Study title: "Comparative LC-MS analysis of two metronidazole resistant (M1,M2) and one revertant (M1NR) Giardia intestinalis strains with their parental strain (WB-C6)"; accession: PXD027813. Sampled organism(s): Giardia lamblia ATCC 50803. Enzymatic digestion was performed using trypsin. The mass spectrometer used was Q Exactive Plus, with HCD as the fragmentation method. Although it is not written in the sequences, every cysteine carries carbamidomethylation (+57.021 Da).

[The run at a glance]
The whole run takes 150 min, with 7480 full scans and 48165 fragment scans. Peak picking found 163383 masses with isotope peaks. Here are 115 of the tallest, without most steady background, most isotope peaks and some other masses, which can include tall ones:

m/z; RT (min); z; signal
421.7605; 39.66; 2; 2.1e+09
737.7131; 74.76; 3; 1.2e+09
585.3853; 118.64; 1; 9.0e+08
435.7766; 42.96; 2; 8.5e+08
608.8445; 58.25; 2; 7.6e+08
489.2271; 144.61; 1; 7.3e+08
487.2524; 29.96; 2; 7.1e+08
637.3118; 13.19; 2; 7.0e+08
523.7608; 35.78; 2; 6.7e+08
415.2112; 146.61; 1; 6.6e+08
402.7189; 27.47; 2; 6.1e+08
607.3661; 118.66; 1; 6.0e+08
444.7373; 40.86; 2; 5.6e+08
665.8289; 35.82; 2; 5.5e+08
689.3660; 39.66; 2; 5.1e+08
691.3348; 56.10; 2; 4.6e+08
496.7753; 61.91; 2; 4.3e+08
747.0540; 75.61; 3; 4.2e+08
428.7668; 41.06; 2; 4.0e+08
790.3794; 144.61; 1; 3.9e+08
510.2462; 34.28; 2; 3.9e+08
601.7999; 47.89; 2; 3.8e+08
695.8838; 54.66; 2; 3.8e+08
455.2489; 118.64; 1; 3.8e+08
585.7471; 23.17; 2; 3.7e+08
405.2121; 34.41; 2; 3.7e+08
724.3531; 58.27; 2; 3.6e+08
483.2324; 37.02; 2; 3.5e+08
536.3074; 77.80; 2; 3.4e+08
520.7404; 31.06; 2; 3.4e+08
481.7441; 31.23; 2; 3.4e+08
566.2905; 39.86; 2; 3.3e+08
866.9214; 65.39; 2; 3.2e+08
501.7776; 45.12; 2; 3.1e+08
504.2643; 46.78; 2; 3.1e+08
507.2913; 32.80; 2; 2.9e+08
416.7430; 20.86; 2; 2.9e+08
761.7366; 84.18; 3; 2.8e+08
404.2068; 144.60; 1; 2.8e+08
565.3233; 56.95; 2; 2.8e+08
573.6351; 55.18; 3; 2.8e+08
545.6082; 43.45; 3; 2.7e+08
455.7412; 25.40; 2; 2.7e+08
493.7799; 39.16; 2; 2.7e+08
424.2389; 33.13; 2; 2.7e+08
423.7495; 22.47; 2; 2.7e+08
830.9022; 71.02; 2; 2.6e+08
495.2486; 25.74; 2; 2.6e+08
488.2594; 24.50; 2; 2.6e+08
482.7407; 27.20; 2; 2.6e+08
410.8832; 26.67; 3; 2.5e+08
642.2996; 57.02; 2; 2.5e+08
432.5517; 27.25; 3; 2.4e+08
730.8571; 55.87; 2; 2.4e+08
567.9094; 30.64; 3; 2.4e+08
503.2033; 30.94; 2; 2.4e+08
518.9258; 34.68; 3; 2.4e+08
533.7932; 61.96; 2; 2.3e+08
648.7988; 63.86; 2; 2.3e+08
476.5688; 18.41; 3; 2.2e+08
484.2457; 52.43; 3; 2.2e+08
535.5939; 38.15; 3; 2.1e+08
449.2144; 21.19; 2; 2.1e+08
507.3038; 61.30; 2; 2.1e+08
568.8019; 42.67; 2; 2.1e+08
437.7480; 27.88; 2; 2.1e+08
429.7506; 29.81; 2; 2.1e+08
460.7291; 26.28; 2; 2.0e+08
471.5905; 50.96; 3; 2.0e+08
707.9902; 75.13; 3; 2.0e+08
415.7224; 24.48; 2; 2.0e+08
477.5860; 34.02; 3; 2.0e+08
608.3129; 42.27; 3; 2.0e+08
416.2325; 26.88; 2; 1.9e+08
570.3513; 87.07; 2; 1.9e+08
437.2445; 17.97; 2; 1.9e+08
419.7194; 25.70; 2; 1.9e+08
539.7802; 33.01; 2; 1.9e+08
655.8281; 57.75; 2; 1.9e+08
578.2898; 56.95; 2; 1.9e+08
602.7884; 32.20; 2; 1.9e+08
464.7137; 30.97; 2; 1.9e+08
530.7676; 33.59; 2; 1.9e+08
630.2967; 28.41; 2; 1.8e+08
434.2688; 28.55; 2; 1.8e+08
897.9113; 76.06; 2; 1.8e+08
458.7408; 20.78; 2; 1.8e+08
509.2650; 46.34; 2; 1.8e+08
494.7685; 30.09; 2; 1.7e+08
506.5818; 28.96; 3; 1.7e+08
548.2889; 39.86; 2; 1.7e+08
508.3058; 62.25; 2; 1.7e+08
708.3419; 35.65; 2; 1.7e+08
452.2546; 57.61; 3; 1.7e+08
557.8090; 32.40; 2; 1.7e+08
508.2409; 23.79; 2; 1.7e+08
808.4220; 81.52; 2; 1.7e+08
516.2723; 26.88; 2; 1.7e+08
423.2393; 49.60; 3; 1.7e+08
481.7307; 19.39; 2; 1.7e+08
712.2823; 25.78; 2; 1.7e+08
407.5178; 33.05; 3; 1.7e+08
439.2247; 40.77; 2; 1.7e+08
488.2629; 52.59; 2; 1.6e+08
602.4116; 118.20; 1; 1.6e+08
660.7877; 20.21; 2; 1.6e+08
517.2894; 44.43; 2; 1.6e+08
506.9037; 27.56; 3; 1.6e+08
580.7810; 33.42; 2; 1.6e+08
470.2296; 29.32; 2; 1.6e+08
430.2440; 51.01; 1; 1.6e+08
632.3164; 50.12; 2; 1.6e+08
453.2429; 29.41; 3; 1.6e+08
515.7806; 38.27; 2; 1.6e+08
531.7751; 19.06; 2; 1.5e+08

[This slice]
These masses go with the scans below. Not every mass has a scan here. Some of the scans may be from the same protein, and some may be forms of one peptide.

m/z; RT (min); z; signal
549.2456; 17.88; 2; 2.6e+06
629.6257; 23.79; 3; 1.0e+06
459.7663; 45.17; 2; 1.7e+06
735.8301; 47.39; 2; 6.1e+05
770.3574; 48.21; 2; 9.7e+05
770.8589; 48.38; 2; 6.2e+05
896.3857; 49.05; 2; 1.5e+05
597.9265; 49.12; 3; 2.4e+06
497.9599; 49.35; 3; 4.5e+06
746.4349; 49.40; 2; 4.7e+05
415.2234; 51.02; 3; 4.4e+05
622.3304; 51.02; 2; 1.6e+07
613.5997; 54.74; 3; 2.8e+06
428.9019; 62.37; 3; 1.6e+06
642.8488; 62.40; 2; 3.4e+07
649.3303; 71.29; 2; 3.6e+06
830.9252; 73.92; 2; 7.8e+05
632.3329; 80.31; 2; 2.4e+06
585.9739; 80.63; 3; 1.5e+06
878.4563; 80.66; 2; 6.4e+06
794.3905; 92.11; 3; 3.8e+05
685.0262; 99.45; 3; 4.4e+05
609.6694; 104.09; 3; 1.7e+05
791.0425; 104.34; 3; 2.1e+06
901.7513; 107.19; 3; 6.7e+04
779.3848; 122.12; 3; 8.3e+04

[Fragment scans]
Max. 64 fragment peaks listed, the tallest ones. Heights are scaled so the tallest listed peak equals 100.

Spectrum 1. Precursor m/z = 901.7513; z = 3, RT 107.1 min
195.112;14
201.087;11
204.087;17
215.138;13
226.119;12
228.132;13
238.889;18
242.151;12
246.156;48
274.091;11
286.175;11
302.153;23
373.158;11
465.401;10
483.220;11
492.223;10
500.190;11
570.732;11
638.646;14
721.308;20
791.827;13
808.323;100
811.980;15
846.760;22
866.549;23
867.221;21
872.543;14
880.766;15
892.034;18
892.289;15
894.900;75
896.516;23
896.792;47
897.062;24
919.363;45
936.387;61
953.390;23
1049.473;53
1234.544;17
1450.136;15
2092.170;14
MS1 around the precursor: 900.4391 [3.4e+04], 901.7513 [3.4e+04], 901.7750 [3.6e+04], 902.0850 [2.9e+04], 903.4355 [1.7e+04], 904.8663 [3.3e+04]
Possible sequences: {"MGIVNSIFNSQFENALQSNDMDAR with an M+2 precursor": "high, 90%"}
From: Vacuolar protein sorting 24 (GL50803_007323, A8BHQ3)
Annotation: y2 (246.156), y4 (492.223), y7 (808.323), y8 (936.387), y9 (1049.473), y11 (1234.544), b3 (302.153), y8-NH3 (919.363)

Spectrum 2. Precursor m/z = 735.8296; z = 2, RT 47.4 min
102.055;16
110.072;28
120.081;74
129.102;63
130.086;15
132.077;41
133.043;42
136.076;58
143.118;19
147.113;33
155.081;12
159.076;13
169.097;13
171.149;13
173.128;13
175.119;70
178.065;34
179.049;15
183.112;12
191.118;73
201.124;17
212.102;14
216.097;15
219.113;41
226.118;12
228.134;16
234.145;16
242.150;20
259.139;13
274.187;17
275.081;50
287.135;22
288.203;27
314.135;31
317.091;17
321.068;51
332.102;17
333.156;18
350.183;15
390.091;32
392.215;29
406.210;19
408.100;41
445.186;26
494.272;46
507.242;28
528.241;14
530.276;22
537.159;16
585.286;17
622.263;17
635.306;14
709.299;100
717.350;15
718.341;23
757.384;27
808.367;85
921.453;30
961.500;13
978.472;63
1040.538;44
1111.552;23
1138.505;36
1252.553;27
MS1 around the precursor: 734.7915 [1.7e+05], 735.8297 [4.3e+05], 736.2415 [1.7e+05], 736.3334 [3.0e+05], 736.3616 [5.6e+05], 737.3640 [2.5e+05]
Possible sequences: {"AFNCGLVSDDGTSK": "very high, 99%"}
From: Uncharacterized protein (GL50803_0034179, A8B4K9)
Annotation: y1 (147.113), y2 (234.145), y4 (392.215), y5 (507.242), y6 (622.263), y7 (709.299), y8 (808.367), y9 (921.453), y10 (978.472), y11 (1138.505), y12 (1252.553), b2 (219.113), b3 (333.156), y1-H2O (129.102), y1-NH3 (130.086), a2 (191.118), internal-NCG (332.102), internal-NCGL (445.186), Imm-F (120.081), Imm-C(cam) (133.043)

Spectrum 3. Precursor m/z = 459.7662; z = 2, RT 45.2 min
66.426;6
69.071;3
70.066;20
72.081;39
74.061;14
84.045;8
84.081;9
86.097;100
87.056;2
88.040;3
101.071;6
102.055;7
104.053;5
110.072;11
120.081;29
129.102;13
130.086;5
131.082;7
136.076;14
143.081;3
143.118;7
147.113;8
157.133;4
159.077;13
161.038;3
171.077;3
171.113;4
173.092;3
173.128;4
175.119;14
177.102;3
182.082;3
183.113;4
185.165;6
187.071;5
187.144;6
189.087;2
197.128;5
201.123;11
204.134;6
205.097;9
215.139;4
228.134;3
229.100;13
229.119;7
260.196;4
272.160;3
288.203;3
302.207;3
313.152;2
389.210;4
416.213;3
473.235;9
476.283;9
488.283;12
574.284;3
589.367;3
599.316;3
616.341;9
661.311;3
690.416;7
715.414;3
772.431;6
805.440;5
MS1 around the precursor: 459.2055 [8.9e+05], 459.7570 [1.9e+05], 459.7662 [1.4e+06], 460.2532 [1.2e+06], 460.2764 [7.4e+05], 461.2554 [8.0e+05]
Possible sequences: {"TISNGVSIK": "very high, 98%"}
From: Sec7-like guanine nucleotide exchange factor (GSB_150933, V6U3Q6)
Annotation: y1 (147.113), y2 (260.196), b2 (215.139), b4 (416.213), b5 (473.235), y1-H2O (129.102), y1-NH3 (130.086), b2-H2O (197.128), a1 (74.061), a2 (187.144), Imm-V (72.081), Imm-K-NH3 (84.081), Imm-L/I (86.097), Imm-N (87.056)

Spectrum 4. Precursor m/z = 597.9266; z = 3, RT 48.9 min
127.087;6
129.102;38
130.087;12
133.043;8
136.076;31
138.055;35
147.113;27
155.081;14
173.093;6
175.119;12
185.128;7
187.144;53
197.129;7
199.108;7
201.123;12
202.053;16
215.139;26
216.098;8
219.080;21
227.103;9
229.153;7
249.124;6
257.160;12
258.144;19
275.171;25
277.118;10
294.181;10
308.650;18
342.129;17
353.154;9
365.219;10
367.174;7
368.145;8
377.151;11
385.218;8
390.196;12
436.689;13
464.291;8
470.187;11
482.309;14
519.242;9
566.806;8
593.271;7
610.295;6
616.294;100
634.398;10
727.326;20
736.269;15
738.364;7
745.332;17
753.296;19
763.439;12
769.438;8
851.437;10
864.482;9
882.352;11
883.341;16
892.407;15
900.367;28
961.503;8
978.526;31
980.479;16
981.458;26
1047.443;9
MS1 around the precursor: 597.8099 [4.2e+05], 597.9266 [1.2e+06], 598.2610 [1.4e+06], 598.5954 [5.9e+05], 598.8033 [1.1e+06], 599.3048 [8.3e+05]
Possible sequences: {"QTHPECFFEPEDQK": "very high, 99%"}
From: Cathepsin B (GL50803_0016468, A8BBW7)
Annotation: y1 (147.113), y2 (275.171), y3 (390.196), y4 (519.242), y5 (616.294), y5 2+ (308.650), y6 (745.332), y7 (892.407), b3 (367.174), b5 (593.271), b6 (753.296), b6 2+ (377.151), b7 (900.367), b8 (1047.443), y1-H2O (129.102), y1-NH3 (130.087), y2-H2O (257.160), y2-NH3 (258.144), y6-H2O (727.326), b6-NH3 (736.269), b6-H2O 2+ (368.145), b7-H2O (882.352), b7-NH3 (883.341), internal-PE-CO (199.108), internal-PE (227.103), internal-FE-CO (249.124), internal-FE (277.118), internal-PED (342.129), internal-PEDQ (470.187), Imm-C(cam) (133.043)

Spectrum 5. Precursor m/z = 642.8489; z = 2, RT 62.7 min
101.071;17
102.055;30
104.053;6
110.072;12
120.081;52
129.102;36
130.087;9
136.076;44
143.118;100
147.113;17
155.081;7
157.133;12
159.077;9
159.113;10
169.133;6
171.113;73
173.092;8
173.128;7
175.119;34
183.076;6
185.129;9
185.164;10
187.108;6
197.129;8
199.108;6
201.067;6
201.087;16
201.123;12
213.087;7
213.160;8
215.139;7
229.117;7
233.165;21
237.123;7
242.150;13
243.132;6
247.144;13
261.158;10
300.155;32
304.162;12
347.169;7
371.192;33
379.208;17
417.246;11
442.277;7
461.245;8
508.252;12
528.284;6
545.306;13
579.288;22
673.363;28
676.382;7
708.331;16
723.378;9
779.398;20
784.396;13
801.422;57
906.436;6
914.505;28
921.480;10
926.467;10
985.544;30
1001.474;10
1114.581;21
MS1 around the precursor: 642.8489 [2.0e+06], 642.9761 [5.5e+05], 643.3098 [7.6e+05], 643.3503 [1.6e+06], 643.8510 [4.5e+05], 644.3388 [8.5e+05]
Possible sequences: {"GIEAIQQQLER": "very high, 99%"}
From: Nuclear transport factor 2 (GL50803_006724, A8BBK6)
Annotation: y1 (175.119), y2 (304.162), y3 (417.246), y4 (545.306), y5 (673.363), y6 (801.422), y7 (914.505), y8 (985.544), y9 (1114.581), b2 (171.113), b3 (300.155), b4 (371.192), y6-NH3 (784.396), a2 (143.118), internal-AI-CO (157.133), internal-EA-CO (173.092), internal-EA-H2O (183.076), internal-AI (185.129), internal-EA (201.087), internal-IE-CO (215.139), internal-IQ (242.150), internal-IE (243.132), Imm-Q (101.071), Imm-E (102.055)

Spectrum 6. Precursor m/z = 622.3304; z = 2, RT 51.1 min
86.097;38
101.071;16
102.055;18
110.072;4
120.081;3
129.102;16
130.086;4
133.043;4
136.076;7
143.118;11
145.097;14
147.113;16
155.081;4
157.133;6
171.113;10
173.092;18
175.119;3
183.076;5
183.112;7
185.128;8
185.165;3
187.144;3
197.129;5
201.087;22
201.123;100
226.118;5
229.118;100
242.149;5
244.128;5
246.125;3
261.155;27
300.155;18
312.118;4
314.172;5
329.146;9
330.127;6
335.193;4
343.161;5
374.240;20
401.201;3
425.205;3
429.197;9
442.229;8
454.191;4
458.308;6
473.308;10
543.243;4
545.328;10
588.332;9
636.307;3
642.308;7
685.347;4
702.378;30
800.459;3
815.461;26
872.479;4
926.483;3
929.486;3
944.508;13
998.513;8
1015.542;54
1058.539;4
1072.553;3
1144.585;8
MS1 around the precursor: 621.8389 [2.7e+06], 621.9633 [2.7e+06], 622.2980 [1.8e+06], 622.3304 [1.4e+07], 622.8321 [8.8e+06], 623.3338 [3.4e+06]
Possible sequences: {"VEAEINDVINK": "very high, 99%"}
From: Vacuolar protein sorting 24 (GL50803_007323, A8BHQ3)
Annotation: y1 (147.113), y2 (261.155), y3 (374.240), y4 (473.308), y5 (588.332), y6 (702.378), y7 (815.461), y8 (944.508), y9 (1015.542), y10 (1144.585), b2 (229.118), b3 (300.155), b4 (429.197), y1-H2O (129.102), y1-NH3 (130.086), y2-NH3 (244.128), y6-NH3 (685.347), y9-NH3 (998.513), a2 (201.123), a4 (401.201), internal-EA-CO (173.092), internal-EA-H2O (183.076), internal-EA (201.087), internal-EAE-H2O (312.118), internal-AEI (314.172), internal-NDV (329.146), internal-EAE (330.127), internal-IND (343.161), internal-INDV (442.229), Imm-L/I (86.097), Imm-E (102.055)

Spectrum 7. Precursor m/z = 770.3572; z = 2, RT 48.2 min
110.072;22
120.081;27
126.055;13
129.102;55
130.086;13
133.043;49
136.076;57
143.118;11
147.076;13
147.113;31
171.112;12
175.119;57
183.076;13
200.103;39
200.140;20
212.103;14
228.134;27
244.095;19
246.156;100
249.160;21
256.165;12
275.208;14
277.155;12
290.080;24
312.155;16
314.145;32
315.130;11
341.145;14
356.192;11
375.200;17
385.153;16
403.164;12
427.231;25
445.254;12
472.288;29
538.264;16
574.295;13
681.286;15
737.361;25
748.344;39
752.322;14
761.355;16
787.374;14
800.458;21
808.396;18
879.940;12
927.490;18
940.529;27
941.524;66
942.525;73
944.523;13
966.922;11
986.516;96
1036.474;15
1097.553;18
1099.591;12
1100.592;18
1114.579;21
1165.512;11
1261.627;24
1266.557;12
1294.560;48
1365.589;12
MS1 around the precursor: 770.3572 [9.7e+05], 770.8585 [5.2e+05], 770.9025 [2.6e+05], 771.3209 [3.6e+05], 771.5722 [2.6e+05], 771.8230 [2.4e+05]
Possible sequences: {"LGNAKEEM[Oxidation]FEEAR": "low, 40%", "anything else": "low, 60%"}
From: U3 small nucleolar RNA-associated protein 6 N-terminal domain-containing protein (GSB_8892, V6U8E3), if the peptide is right
Annotation: y1 (175.119), y2 (246.156), y3 (375.200), b2 (171.112), b4 (356.192), b9 (1036.474), b10 (1165.512), b11 (1294.560), b12 (1365.589), a2 (143.118), a11 (1266.557), p-H2O 2+ (761.355), Imm-F (120.081)

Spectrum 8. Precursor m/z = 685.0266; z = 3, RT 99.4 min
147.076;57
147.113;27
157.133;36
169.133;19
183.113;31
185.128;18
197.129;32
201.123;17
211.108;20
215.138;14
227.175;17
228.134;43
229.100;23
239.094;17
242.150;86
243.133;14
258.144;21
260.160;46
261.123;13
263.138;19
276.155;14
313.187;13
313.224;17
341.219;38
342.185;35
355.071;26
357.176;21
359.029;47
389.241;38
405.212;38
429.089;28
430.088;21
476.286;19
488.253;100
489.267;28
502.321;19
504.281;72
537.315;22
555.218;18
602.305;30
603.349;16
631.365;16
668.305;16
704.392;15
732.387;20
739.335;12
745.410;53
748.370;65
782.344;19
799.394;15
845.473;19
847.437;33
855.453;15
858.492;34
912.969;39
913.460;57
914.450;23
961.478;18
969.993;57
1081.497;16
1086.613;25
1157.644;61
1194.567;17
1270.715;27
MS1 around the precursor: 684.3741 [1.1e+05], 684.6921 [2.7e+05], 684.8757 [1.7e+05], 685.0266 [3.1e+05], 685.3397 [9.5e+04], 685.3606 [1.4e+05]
Possible sequences: {"AIGAITSTIDPVNAESFFAK with an M+1 precursor": "low, 55%", "anything else": "low, 45%"}
From: Uncharacterized protein (GL50803_0034179, A8B4K9), if the peptide is right
Annotation: y1 (147.113), y3 2+ (183.113), y7 (799.394), b2 (185.128), b3 (242.150), b4 (313.187), y2-NH3 (201.123), a2 (157.133)

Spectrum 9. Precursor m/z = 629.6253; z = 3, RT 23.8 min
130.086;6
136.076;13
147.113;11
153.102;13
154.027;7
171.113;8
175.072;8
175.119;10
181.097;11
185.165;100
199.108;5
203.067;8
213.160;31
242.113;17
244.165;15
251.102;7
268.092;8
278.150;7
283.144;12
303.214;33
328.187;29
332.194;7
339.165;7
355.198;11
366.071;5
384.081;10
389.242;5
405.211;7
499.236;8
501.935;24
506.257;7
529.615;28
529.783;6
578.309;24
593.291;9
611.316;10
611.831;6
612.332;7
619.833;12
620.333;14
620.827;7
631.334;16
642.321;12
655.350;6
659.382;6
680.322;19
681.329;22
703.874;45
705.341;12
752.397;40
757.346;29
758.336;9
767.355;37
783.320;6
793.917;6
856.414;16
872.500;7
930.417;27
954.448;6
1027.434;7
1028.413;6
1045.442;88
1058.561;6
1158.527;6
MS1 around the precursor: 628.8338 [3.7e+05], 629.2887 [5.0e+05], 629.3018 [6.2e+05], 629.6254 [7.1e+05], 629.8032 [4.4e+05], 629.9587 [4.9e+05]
Possible sequences: {"QNLQDSDTQVDSSSHPK with an M+1 precursor": "high, 85%", "anything else": "very low, 15%"}
From: Uncharacterized protein (GL50803_005784, A0A644F2Y8)
Annotation: y1 (147.113), y2 (244.165), y5 2+ (278.150), y6 (642.321), y7 (757.346), y8 (856.414), y1-NH3 (130.086), b3-NH3 (339.165), b7-H2O (783.320)

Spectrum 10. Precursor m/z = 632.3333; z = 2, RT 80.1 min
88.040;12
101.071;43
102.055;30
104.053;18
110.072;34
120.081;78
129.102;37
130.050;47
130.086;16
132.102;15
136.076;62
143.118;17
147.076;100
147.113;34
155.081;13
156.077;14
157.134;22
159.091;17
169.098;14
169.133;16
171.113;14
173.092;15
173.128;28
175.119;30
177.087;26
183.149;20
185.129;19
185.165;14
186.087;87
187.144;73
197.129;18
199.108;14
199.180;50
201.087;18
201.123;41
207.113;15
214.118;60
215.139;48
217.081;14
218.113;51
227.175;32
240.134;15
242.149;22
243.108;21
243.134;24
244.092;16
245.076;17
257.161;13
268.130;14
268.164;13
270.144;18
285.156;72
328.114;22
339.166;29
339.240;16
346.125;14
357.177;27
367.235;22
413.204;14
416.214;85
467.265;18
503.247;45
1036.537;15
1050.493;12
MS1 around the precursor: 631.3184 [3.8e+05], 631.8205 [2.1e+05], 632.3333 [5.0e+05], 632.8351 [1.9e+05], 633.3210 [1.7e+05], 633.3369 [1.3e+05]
Possible sequences: {"ANVLSLYSPTAQ": "very high, 99%"}
From: Nuclear transport factor 2 (GL50803_006724, A8BBK6)
Annotation: y1 (147.076), y2 (218.113), y4 (416.214), y5 (503.247), b2 (186.087), b3 (285.156), y1-NH3 (130.050), y2-NH3 (201.087), b3-NH3 (268.130), b5-H2O (467.265), a3 (257.161), internal-PTA (270.144), internal-SPTA (357.177), Imm-Q (101.071), Imm-Y (136.076)

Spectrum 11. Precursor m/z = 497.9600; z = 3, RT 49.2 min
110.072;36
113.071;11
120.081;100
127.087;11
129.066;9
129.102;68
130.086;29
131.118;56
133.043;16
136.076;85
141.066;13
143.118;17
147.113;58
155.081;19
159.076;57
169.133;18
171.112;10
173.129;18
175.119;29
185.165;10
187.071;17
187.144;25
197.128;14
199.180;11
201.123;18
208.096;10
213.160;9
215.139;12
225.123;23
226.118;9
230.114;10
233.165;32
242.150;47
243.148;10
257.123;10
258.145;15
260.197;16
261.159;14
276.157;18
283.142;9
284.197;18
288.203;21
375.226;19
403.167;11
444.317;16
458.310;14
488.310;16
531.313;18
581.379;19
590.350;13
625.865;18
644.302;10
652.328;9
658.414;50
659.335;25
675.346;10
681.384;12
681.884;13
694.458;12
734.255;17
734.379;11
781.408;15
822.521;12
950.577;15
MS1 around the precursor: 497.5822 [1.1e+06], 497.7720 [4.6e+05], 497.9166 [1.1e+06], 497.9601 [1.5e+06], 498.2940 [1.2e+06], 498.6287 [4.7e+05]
Possible sequences: {"LQATQQQIHALIK": "very high, 99%"}
From: Vacuolar protein sorting 24 (GL50803_007323, A8BHQ3)
Annotation: y1 (147.113), y2 (260.197), y3 2+ (187.144), y4 (444.317), y5 (581.379), y6 (694.458), y7 (822.521), y8 (950.577), y10 2+ (590.350), y11 2+ (625.865), b2 (242.150), y1-H2O (129.102), y1-NH3 (130.086), y9-NH3 2+ (531.313), y12-NH3 2+ (681.384), b2-NH3 (225.123), Imm-H (110.072), y12-NH3 2+ isotope (681.884)
Likely also present: YGHTDCVGLLVEK (3+), giving y2 (276.157), y3 (375.226), y4 (488.310), y6 (658.414), b6 (734.255)

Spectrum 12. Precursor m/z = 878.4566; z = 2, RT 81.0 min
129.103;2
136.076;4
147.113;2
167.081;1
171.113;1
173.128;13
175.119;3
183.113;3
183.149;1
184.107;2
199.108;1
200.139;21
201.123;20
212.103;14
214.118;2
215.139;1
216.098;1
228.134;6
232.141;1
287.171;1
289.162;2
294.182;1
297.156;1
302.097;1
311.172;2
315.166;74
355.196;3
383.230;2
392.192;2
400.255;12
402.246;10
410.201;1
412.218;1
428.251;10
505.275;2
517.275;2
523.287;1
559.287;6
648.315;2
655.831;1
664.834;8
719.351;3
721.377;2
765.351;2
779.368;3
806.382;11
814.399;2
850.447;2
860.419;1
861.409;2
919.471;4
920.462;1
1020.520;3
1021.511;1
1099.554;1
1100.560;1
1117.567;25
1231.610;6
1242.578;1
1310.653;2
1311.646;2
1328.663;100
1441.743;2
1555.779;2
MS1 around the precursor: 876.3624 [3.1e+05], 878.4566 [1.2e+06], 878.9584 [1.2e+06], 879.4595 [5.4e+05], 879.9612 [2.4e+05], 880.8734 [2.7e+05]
Possible sequences: {"TVNIPNPTISAMDLGGR": "very high, 99%"}
From: Nuclear transport factor 2 (GL50803_006724, A8BBK6)
Annotation: y1 (175.119), y2 (232.141), y3 (289.162), y4 (402.246), y5 (517.275), y6 (648.315), y7 (719.351), y8 (806.382), y9 (919.471), y10 (1020.520), y11 (1117.567), y11 2+ (559.287), y12 (1231.610), y13 (1328.663), y13 2+ (664.834), y14 (1441.743), y14 2+ (721.377), y15 (1555.779), b2 (201.123), b3 (315.166), b4 (428.251), y11-H2O (1099.554), y13-H2O (1310.653), y13-NH3 (1311.646), y13-H2O 2+ (655.831), b2-H2O (183.113), b3-H2O (297.156), a2 (173.128), a3 (287.171), a4 (400.255), internal-LG (171.113), internal-PN-CO (184.107), internal-PT (199.108), internal-NI-CO (200.139), internal-PN (212.103), internal-VN (214.118), internal-TI (215.139), internal-NI (228.134), internal-PNPT (410.201), internal-PNPTI (523.287), y11-H2O isotope (1100.560)

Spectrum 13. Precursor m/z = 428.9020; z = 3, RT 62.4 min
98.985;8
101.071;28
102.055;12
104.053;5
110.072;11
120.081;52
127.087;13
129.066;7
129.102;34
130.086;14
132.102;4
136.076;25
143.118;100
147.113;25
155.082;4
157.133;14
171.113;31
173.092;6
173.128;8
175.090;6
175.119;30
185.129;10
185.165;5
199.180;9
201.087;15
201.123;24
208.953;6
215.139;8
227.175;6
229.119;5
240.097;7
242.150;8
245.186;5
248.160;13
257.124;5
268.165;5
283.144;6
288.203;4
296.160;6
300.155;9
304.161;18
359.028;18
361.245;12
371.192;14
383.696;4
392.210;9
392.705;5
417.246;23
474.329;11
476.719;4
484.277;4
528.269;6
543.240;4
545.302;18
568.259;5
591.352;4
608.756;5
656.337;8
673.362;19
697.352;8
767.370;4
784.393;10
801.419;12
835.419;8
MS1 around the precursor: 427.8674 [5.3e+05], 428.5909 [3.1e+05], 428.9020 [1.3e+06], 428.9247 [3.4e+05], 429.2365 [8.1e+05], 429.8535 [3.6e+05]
Same neutral mass as scan 5, in a different charge state and at about the same time. The peaks in common include that scan's b3, b4, y1, y2, y3, y4, y5 and y6.
Possible sequences: {"GIEAIQQQLER": "very high, 99%"}
From: Nuclear transport factor 2 (GL50803_006724, A8BBK6)
Annotation: y1 (175.119), y2 (304.161), y3 (417.246), y4 (545.302), y5 (673.362), y6 (801.419), b2 (171.113), b3 (300.155), b4 (371.192), b5 (484.277), y5-NH3 (656.337), y6-NH3 (784.393), y6-H2O 2+ (392.210), y6-NH3 2+ (392.705), a2 (143.118), Imm-Q (101.071), Imm-E (102.055)

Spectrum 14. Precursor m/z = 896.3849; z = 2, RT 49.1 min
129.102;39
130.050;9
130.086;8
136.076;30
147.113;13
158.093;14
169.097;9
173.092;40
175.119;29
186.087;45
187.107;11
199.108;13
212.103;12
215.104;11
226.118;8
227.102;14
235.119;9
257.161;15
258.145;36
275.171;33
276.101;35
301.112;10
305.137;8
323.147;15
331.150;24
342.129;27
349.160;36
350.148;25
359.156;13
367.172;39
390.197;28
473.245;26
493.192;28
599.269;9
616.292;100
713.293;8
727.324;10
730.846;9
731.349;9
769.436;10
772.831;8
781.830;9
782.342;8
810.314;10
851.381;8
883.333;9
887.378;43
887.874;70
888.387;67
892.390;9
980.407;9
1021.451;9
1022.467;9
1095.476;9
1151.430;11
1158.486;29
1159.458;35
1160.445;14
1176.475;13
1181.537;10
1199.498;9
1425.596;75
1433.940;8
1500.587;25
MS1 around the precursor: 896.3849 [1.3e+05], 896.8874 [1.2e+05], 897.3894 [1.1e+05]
The same neutral mass as scan 4, in a different charge state and at about the same time. Shared peaks include that scan's b3, y1, y2, y3 and y5.
Possible sequences: {"QTHPECFFEPEDQK": "very high, 99%"}
From: Cathepsin B (GL50803_0016468, A8BBW7)
Annotation: y1 (147.113), y2 (275.171), y3 (390.197), y5 (616.292), y9 (1199.498), y11 (1425.596), y12 2+ (781.830), b3 (367.172), b9 (1176.475), y1-H2O (129.102), y1-NH3 (130.086), y2-H2O (257.161), y2-NH3 (258.145), y5-NH3 (599.269), y6-H2O (727.324), y8-H2O (1021.451), y12-H2O 2+ (772.831), b2-H2O (212.103), b3-H2O (349.160), b3-NH3 (350.148), b7-NH3 (883.333), b9-NH3 (1159.458), p-H2O 2+ (887.378), p-NH3 2+ (887.874), internal-PE-CO (199.108), internal-PE (227.102), internal-HP (235.119), internal-PED (342.129), internal-PECFFE (810.314)

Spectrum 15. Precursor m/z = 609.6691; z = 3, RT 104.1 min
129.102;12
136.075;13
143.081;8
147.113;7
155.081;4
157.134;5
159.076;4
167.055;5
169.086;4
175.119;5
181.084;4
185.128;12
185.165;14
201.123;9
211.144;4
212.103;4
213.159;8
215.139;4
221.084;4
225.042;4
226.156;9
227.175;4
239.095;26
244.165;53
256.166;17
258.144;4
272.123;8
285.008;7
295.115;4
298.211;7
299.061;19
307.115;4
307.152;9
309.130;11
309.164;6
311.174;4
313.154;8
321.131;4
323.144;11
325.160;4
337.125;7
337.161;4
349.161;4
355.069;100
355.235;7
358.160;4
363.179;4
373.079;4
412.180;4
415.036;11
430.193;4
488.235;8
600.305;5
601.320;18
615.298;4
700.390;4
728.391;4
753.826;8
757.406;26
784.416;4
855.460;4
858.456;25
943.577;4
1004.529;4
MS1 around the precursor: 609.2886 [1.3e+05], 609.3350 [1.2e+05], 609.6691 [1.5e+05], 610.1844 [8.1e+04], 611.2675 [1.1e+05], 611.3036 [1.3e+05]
Possible sequences: {"AAIVASAAEALTGVLEDPK with an M+1 precursor": "very high, 99%"}
From: Uncharacterized protein (GL50803_005784, A0A644F2Y8)
Annotation: y1 (147.113), y2 (244.165), y4 (488.235), y5 (601.320), y6 (700.390), y7 (757.406), y8 (858.456), b2 (143.081), b3 (256.166), b4 (355.235), b9 (784.416), b10 (855.460), y1-H2O (129.102), y2-H2O (226.156), internal-VAS (258.144), internal-AAE (272.123), internal-LED (358.160)

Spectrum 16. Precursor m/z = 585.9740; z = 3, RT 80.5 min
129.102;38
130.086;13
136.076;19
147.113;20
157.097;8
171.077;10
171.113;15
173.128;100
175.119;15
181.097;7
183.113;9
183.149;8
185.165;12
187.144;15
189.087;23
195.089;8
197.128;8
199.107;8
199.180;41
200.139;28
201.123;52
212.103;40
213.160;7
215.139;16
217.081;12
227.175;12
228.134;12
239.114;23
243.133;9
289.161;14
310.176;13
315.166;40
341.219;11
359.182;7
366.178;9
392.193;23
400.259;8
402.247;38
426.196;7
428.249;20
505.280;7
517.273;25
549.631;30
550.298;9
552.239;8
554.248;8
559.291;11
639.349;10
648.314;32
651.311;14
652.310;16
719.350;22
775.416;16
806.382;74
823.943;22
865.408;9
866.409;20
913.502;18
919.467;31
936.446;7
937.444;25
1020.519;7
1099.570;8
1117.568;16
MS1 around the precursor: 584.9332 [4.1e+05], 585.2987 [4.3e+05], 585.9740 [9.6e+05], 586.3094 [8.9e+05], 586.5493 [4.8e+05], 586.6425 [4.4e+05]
The same neutral mass as scan 12, at another charge and at about the same time. Shared peaks include scan 12's y5, y6, y7, y8, y9, y10, y11 and y11 2+.
Possible sequences: {"TVNIPNPTISAMDLGGR": "very high, 99%"}
From: Nuclear transport factor 2 (GL50803_006724, A8BBK6)
Annotation: y1 (175.119), y3 (289.161), y4 (402.247), y5 (517.273), y6 (648.314), y7 (719.350), y8 (806.382), y9 (919.467), y10 (1020.519), y11 (1117.568), y11 2+ (559.291), b2 (201.123), b3 (315.166), b4 (428.249), b6 (639.349), b2-H2O (183.113), a2 (173.128), a4 (400.259), internal-LG (171.113), internal-PT-H2O (181.097), internal-TI-CO (187.144), internal-TI-H2O (197.128), internal-PT (199.107), internal-NI-CO (200.139), internal-PN (212.103), internal-TI (215.139), internal-NI (228.134)

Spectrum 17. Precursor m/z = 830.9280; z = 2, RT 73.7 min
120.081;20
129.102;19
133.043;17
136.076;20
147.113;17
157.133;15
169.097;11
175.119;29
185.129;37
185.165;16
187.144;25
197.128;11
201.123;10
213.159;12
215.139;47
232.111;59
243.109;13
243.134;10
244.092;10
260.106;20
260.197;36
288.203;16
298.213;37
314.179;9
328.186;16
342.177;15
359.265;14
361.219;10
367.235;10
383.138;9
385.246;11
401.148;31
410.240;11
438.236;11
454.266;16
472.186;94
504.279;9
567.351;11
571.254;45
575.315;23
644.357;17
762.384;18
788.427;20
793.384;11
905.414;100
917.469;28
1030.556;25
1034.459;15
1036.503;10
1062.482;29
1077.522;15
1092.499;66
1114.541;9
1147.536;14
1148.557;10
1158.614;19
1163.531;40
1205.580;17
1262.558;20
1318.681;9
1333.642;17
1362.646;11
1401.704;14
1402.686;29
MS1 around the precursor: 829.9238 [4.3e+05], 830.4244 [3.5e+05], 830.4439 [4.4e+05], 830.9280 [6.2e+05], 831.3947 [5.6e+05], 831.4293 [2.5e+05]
Possible sequences: {"TLLGLTGSCNPCVIR": "very high, 99%"}
From: Uncharacterized protein (GL50803_005784, A0A644F2Y8)
Annotation: y1 (175.119), y2 (288.203), y5 (644.357), y9 (1062.482), y10 (1163.531), y12 (1333.642), b2 (215.139), b4 (385.246), b2-H2O (197.128), b4-H2O (367.235), a2 (187.144), Imm-C(cam) (133.043)

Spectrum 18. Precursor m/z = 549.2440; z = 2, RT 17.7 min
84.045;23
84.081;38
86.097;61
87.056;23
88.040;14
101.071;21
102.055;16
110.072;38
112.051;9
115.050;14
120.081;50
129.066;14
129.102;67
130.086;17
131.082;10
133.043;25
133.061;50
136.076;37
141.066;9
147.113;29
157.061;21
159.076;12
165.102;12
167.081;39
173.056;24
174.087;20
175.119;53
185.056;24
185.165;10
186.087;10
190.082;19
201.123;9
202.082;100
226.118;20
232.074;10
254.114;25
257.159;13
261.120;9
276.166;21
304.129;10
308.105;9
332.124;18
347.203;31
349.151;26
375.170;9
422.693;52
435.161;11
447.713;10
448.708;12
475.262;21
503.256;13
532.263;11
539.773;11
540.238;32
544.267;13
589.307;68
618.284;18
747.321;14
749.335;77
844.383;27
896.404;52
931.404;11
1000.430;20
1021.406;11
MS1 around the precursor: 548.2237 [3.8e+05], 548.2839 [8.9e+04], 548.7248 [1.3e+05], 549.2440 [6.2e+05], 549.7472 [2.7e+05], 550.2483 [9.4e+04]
Possible sequences: {"SNFCNQATR": "very high, 99%"}
From: Nuclear transport factor 2 (GL50803_006724, A8BBK6)
Annotation: y1 (175.119), y2 (276.166), y3 (347.203), y4 (475.262), y5 (589.307), y6 (749.335), y6 2+ (375.170), y7 (896.404), y7 2+ (448.708), b2 (202.082), b3 (349.151), b2-NH3 (185.056), b3-NH3 (332.124), a2 (174.087), p-H2O 2+ (540.238), Imm-Q-NH3 (84.045), Imm-N (87.056), Imm-Q (101.071), Imm-F (120.081), Imm-C(cam) (133.043)

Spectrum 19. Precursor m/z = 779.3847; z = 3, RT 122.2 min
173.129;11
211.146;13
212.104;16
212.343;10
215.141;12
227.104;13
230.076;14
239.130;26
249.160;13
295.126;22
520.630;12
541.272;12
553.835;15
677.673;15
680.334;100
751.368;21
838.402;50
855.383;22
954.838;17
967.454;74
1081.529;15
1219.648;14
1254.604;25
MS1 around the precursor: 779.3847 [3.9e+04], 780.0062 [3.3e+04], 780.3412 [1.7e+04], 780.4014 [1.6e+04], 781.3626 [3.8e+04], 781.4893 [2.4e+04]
Possible sequences: {"DNPELSQAIISSIESAGAETFR with an M+1 precursor": "high, 90%"}
From: Uncharacterized protein (GL50803_0034179, A8B4K9)
Annotation: y6 (680.334), y7 (751.368), y8 (838.402), y9 (967.454), y12 (1254.604), b2 (230.076), b8 (855.383), internal-NP (212.104), internal-PE (227.104)

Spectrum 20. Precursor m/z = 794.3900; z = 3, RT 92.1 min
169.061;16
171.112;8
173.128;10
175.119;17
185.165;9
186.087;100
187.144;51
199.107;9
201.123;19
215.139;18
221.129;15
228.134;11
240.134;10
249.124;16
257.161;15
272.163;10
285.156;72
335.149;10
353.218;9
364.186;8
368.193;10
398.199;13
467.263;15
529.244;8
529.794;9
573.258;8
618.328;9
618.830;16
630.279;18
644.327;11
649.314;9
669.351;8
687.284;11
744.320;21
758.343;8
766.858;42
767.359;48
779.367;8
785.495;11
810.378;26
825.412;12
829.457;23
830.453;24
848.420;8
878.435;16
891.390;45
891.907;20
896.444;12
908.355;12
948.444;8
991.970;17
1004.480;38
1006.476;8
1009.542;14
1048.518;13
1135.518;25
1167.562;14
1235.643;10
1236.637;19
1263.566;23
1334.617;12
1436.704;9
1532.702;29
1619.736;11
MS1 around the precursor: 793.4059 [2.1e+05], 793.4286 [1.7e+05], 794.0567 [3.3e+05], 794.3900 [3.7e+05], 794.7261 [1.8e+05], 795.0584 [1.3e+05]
Possible sequences: {"ANVLSLYSPTAQMIFNGTHCR with an M+1 precursor": "very high, 99%"}
From: Nuclear transport factor 2 (GL50803_006724, A8BBK6)
Annotation: y1 (175.119), y2 (335.149), y4 (573.258), y5 (630.279), y6 (744.320), y7 (891.390), y8 (1004.480), y9 (1135.518), y10 (1263.566), y11 (1334.617), y13 (1532.702), y13 2+ (766.858), y14 (1619.736), y14 2+ (810.378), y15 2+ (891.907), y16 2+ (948.444), y17 2+ (991.970), y18 2+ (1048.518), b2 (186.087), b3 (285.156), y13-NH3 2+ (758.343), b2-NH3 (169.061), b5-H2O (467.263), b8-H2O (830.453), a3 (257.161), internal-PT-CO (171.112), internal-LS-CO (173.128), internal-PT (199.107), internal-LS (201.123), internal-SLY (364.186), internal-PTAQM (529.244), y13 2+ isotope (767.359)

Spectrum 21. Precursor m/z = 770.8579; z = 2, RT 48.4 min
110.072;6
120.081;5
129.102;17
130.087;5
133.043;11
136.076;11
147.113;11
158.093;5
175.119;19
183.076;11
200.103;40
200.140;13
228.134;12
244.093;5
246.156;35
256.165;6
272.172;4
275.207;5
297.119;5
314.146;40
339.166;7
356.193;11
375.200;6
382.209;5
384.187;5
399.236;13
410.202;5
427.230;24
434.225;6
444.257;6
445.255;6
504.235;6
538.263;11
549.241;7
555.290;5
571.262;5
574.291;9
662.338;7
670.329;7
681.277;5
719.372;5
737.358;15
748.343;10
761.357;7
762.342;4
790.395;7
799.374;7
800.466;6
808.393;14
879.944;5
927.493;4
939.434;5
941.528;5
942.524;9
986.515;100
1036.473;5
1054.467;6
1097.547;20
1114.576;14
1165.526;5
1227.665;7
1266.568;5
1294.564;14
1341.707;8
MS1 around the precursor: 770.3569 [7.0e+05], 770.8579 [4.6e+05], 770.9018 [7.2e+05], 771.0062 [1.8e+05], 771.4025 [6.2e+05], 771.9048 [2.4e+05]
Possible sequences: {"LGNAKEEM[Oxidation]FEEAR with an M+1 precursor": "low, 50%", "anything else": "low, 50%"}
From: U3 small nucleolar RNA-associated protein 6 N-terminal domain-containing protein (GSB_8892, V6U8E3), if the peptide is right
Annotation: y1 (175.119), y2 (246.156), y3 (375.200), b4 (356.193), b9 (1036.473), b10 (1165.526), b11 (1294.564), y1-NH3 (158.093), b4-NH3 (339.166), a11 (1266.568), p-H2O 2+ (761.357), Imm-F (120.081)

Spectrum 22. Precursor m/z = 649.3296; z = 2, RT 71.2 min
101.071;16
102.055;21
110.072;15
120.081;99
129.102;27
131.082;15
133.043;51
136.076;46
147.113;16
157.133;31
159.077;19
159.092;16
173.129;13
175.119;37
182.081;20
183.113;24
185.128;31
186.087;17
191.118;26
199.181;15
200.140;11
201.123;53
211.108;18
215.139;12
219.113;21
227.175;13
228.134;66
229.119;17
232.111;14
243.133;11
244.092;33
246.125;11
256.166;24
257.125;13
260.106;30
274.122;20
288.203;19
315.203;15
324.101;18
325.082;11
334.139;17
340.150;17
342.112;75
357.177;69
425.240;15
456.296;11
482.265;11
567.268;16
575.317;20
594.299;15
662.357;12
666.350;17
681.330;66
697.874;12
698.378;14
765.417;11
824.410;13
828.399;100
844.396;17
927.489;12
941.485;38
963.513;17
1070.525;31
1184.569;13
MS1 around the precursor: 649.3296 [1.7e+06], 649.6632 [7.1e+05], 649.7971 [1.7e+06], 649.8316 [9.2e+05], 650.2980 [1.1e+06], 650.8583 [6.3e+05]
Possible sequences: {"INELFSTNGFR": "very high, 99%"}
From: Vacuolar protein sorting 24 (GL50803_007323, A8BHQ3)
Annotation: y1 (175.119), y5 (594.299), y6 (681.330), y7 (828.399), y8 (941.485), y9 (1070.525), y10 (1184.569), b2 (228.134), b3 (357.177), b2-NH3 (211.108), b3-NH3 (340.150), a2 (200.140), Imm-E (102.055), Imm-F (120.081)

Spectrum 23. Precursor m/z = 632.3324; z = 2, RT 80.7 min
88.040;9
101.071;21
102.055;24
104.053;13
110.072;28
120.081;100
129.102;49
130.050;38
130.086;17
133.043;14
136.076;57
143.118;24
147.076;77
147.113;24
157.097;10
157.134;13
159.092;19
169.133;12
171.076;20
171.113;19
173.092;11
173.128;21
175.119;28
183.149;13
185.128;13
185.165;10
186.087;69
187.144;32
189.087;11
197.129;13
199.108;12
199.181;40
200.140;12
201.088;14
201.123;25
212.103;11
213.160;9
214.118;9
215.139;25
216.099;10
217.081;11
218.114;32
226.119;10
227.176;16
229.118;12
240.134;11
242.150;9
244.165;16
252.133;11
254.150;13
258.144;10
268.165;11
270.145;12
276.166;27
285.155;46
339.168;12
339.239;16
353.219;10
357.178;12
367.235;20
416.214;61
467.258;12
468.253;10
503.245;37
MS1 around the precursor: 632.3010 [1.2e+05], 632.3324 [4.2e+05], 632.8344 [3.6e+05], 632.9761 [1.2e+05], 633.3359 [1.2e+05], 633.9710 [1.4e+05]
Same precursor as scan 10. Shared peaks include that scan's b2, b3, y1, y2, y4 and y5.
Possible sequences: {"ANVLSLYSPTAQ": "very high, 99%"}
From: Nuclear transport factor 2 (GL50803_006724, A8BBK6)
Annotation: y1 (147.076), y2 (218.114), y4 (416.214), y5 (503.245), b2 (186.087), b3 (285.155), y1-NH3 (130.050), y2-NH3 (201.088), b5-H2O (467.258), internal-PTA-H2O (252.133), internal-PTA (270.145), internal-SPTA (357.178), Imm-Q (101.071), Imm-Y (136.076)

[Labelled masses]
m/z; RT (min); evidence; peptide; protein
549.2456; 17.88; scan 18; SNFCNQATR; Nuclear transport factor 2 (A8BBK6)
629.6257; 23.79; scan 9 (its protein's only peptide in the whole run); QNLQDSDTQVDSSSHPK with an M+1 precursor; Uncharacterized protein (A0A644F2Y8) (rests on one peptide)
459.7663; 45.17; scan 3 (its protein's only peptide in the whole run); TISNGVSIK; Sec7-like guanine nucleotide exchange factor (V6U3Q6) (rests on one peptide)
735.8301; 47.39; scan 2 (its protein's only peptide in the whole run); AFNCGLVSDDGTSK; Uncharacterized protein (A8B4K9) (rests on one peptide)
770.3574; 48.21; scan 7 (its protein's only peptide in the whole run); LGNAKEEM[Oxidation]FEEAR (only a guess); U3 small nucleolar RNA-associated protein 6 N-terminal domain-containing protein (V6U8E3), if the peptide is right (rests on one peptide)
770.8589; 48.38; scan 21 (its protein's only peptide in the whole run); LGNAKEEM[Oxidation]FEEAR with an M+1 precursor (only a guess); U3 small nucleolar RNA-associated protein 6 N-terminal domain-containing protein (V6U8E3), if the peptide is right (rests on one peptide)
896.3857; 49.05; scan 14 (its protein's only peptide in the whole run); QTHPECFFEPEDQK; Cathepsin B (A8BBW7) (rests on one peptide)
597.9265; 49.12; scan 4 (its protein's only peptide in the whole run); QTHPECFFEPEDQK; Cathepsin B (A8BBW7) (rests on one peptide)
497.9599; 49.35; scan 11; LQATQQQIHALIK; Vacuolar protein sorting 24 (A8BHQ3)
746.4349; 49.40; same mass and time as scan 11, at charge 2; LQATQQQIHALIK; Vacuolar protein sorting 24 (A8BHQ3)
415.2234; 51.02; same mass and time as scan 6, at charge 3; VEAEINDVINK; Vacuolar protein sorting 24 (A8BHQ3)
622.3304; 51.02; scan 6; VEAEINDVINK; Vacuolar protein sorting 24 (A8BHQ3)
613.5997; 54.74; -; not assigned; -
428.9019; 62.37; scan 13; GIEAIQQQLER; Nuclear transport factor 2 (A8BBK6)
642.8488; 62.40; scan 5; GIEAIQQQLER; Nuclear transport factor 2 (A8BBK6)
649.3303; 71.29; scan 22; INELFSTNGFR; Vacuolar protein sorting 24 (A8BHQ3)
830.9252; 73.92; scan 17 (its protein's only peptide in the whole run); TLLGLTGSCNPCVIR; Uncharacterized protein (A0A644F2Y8) (rests on one peptide)
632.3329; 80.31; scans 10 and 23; ANVLSLYSPTAQ; Nuclear transport factor 2 (A8BBK6)
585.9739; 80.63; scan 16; TVNIPNPTISAMDLGGR; Nuclear transport factor 2 (A8BBK6)
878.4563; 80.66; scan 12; TVNIPNPTISAMDLGGR; Nuclear transport factor 2 (A8BBK6)
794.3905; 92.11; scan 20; ANVLSLYSPTAQMIFNGTHCR with an M+1 precursor; Nuclear transport factor 2 (A8BBK6)
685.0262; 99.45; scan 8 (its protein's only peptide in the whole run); AIGAITSTIDPVNAESFFAK with an M+1 precursor (uncertain); Uncharacterized protein (A8B4K9), if the peptide is right (rests on one peptide)
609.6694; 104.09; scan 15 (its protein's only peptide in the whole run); AAIVASAAEALTGVLEDPK with an M+1 precursor; Uncharacterized protein (A0A644F2Y8) (rests on one peptide)
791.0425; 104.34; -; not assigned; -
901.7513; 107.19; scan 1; MGIVNSIFNSQFENALQSNDMDAR with an M+2 precursor; Vacuolar protein sorting 24 (A8BHQ3)
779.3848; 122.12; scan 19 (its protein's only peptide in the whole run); DNPELSQAIISSIESAGAETFR with an M+1 precursor; Uncharacterized protein (A8B4K9) (rests on one peptide)

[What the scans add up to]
- Scans 1, 6, 11 and 22: 4 peptides of Vacuolar protein sorting 24 (GL50803_007323, A8BHQ3). These scans cover residues 94-106, 115-125 and 138-172 of its 206 residues.
- Scans 2 and 19: 2 peptides of Uncharacterized protein (GL50803_0034179, A8B4K9). These scans cover residues 513-526 and 853-874 of its 1431 residues. Scan 8 may belong here too.
- Scans 5, 10, 12, 13, 16, 18, 20 and 23: 5 peptides of Nuclear transport factor 2 (GL50803_006724, A8BBK6). These scans cover residues 16-56 and 61-77 of its 122 residues.
- Scans 9, 15 and 17: 3 peptides of Uncharacterized protein (GL50803_005784, A0A644F2Y8). These scans cover residues 546-560, 611-629 and 728-744 of its 1091 residues.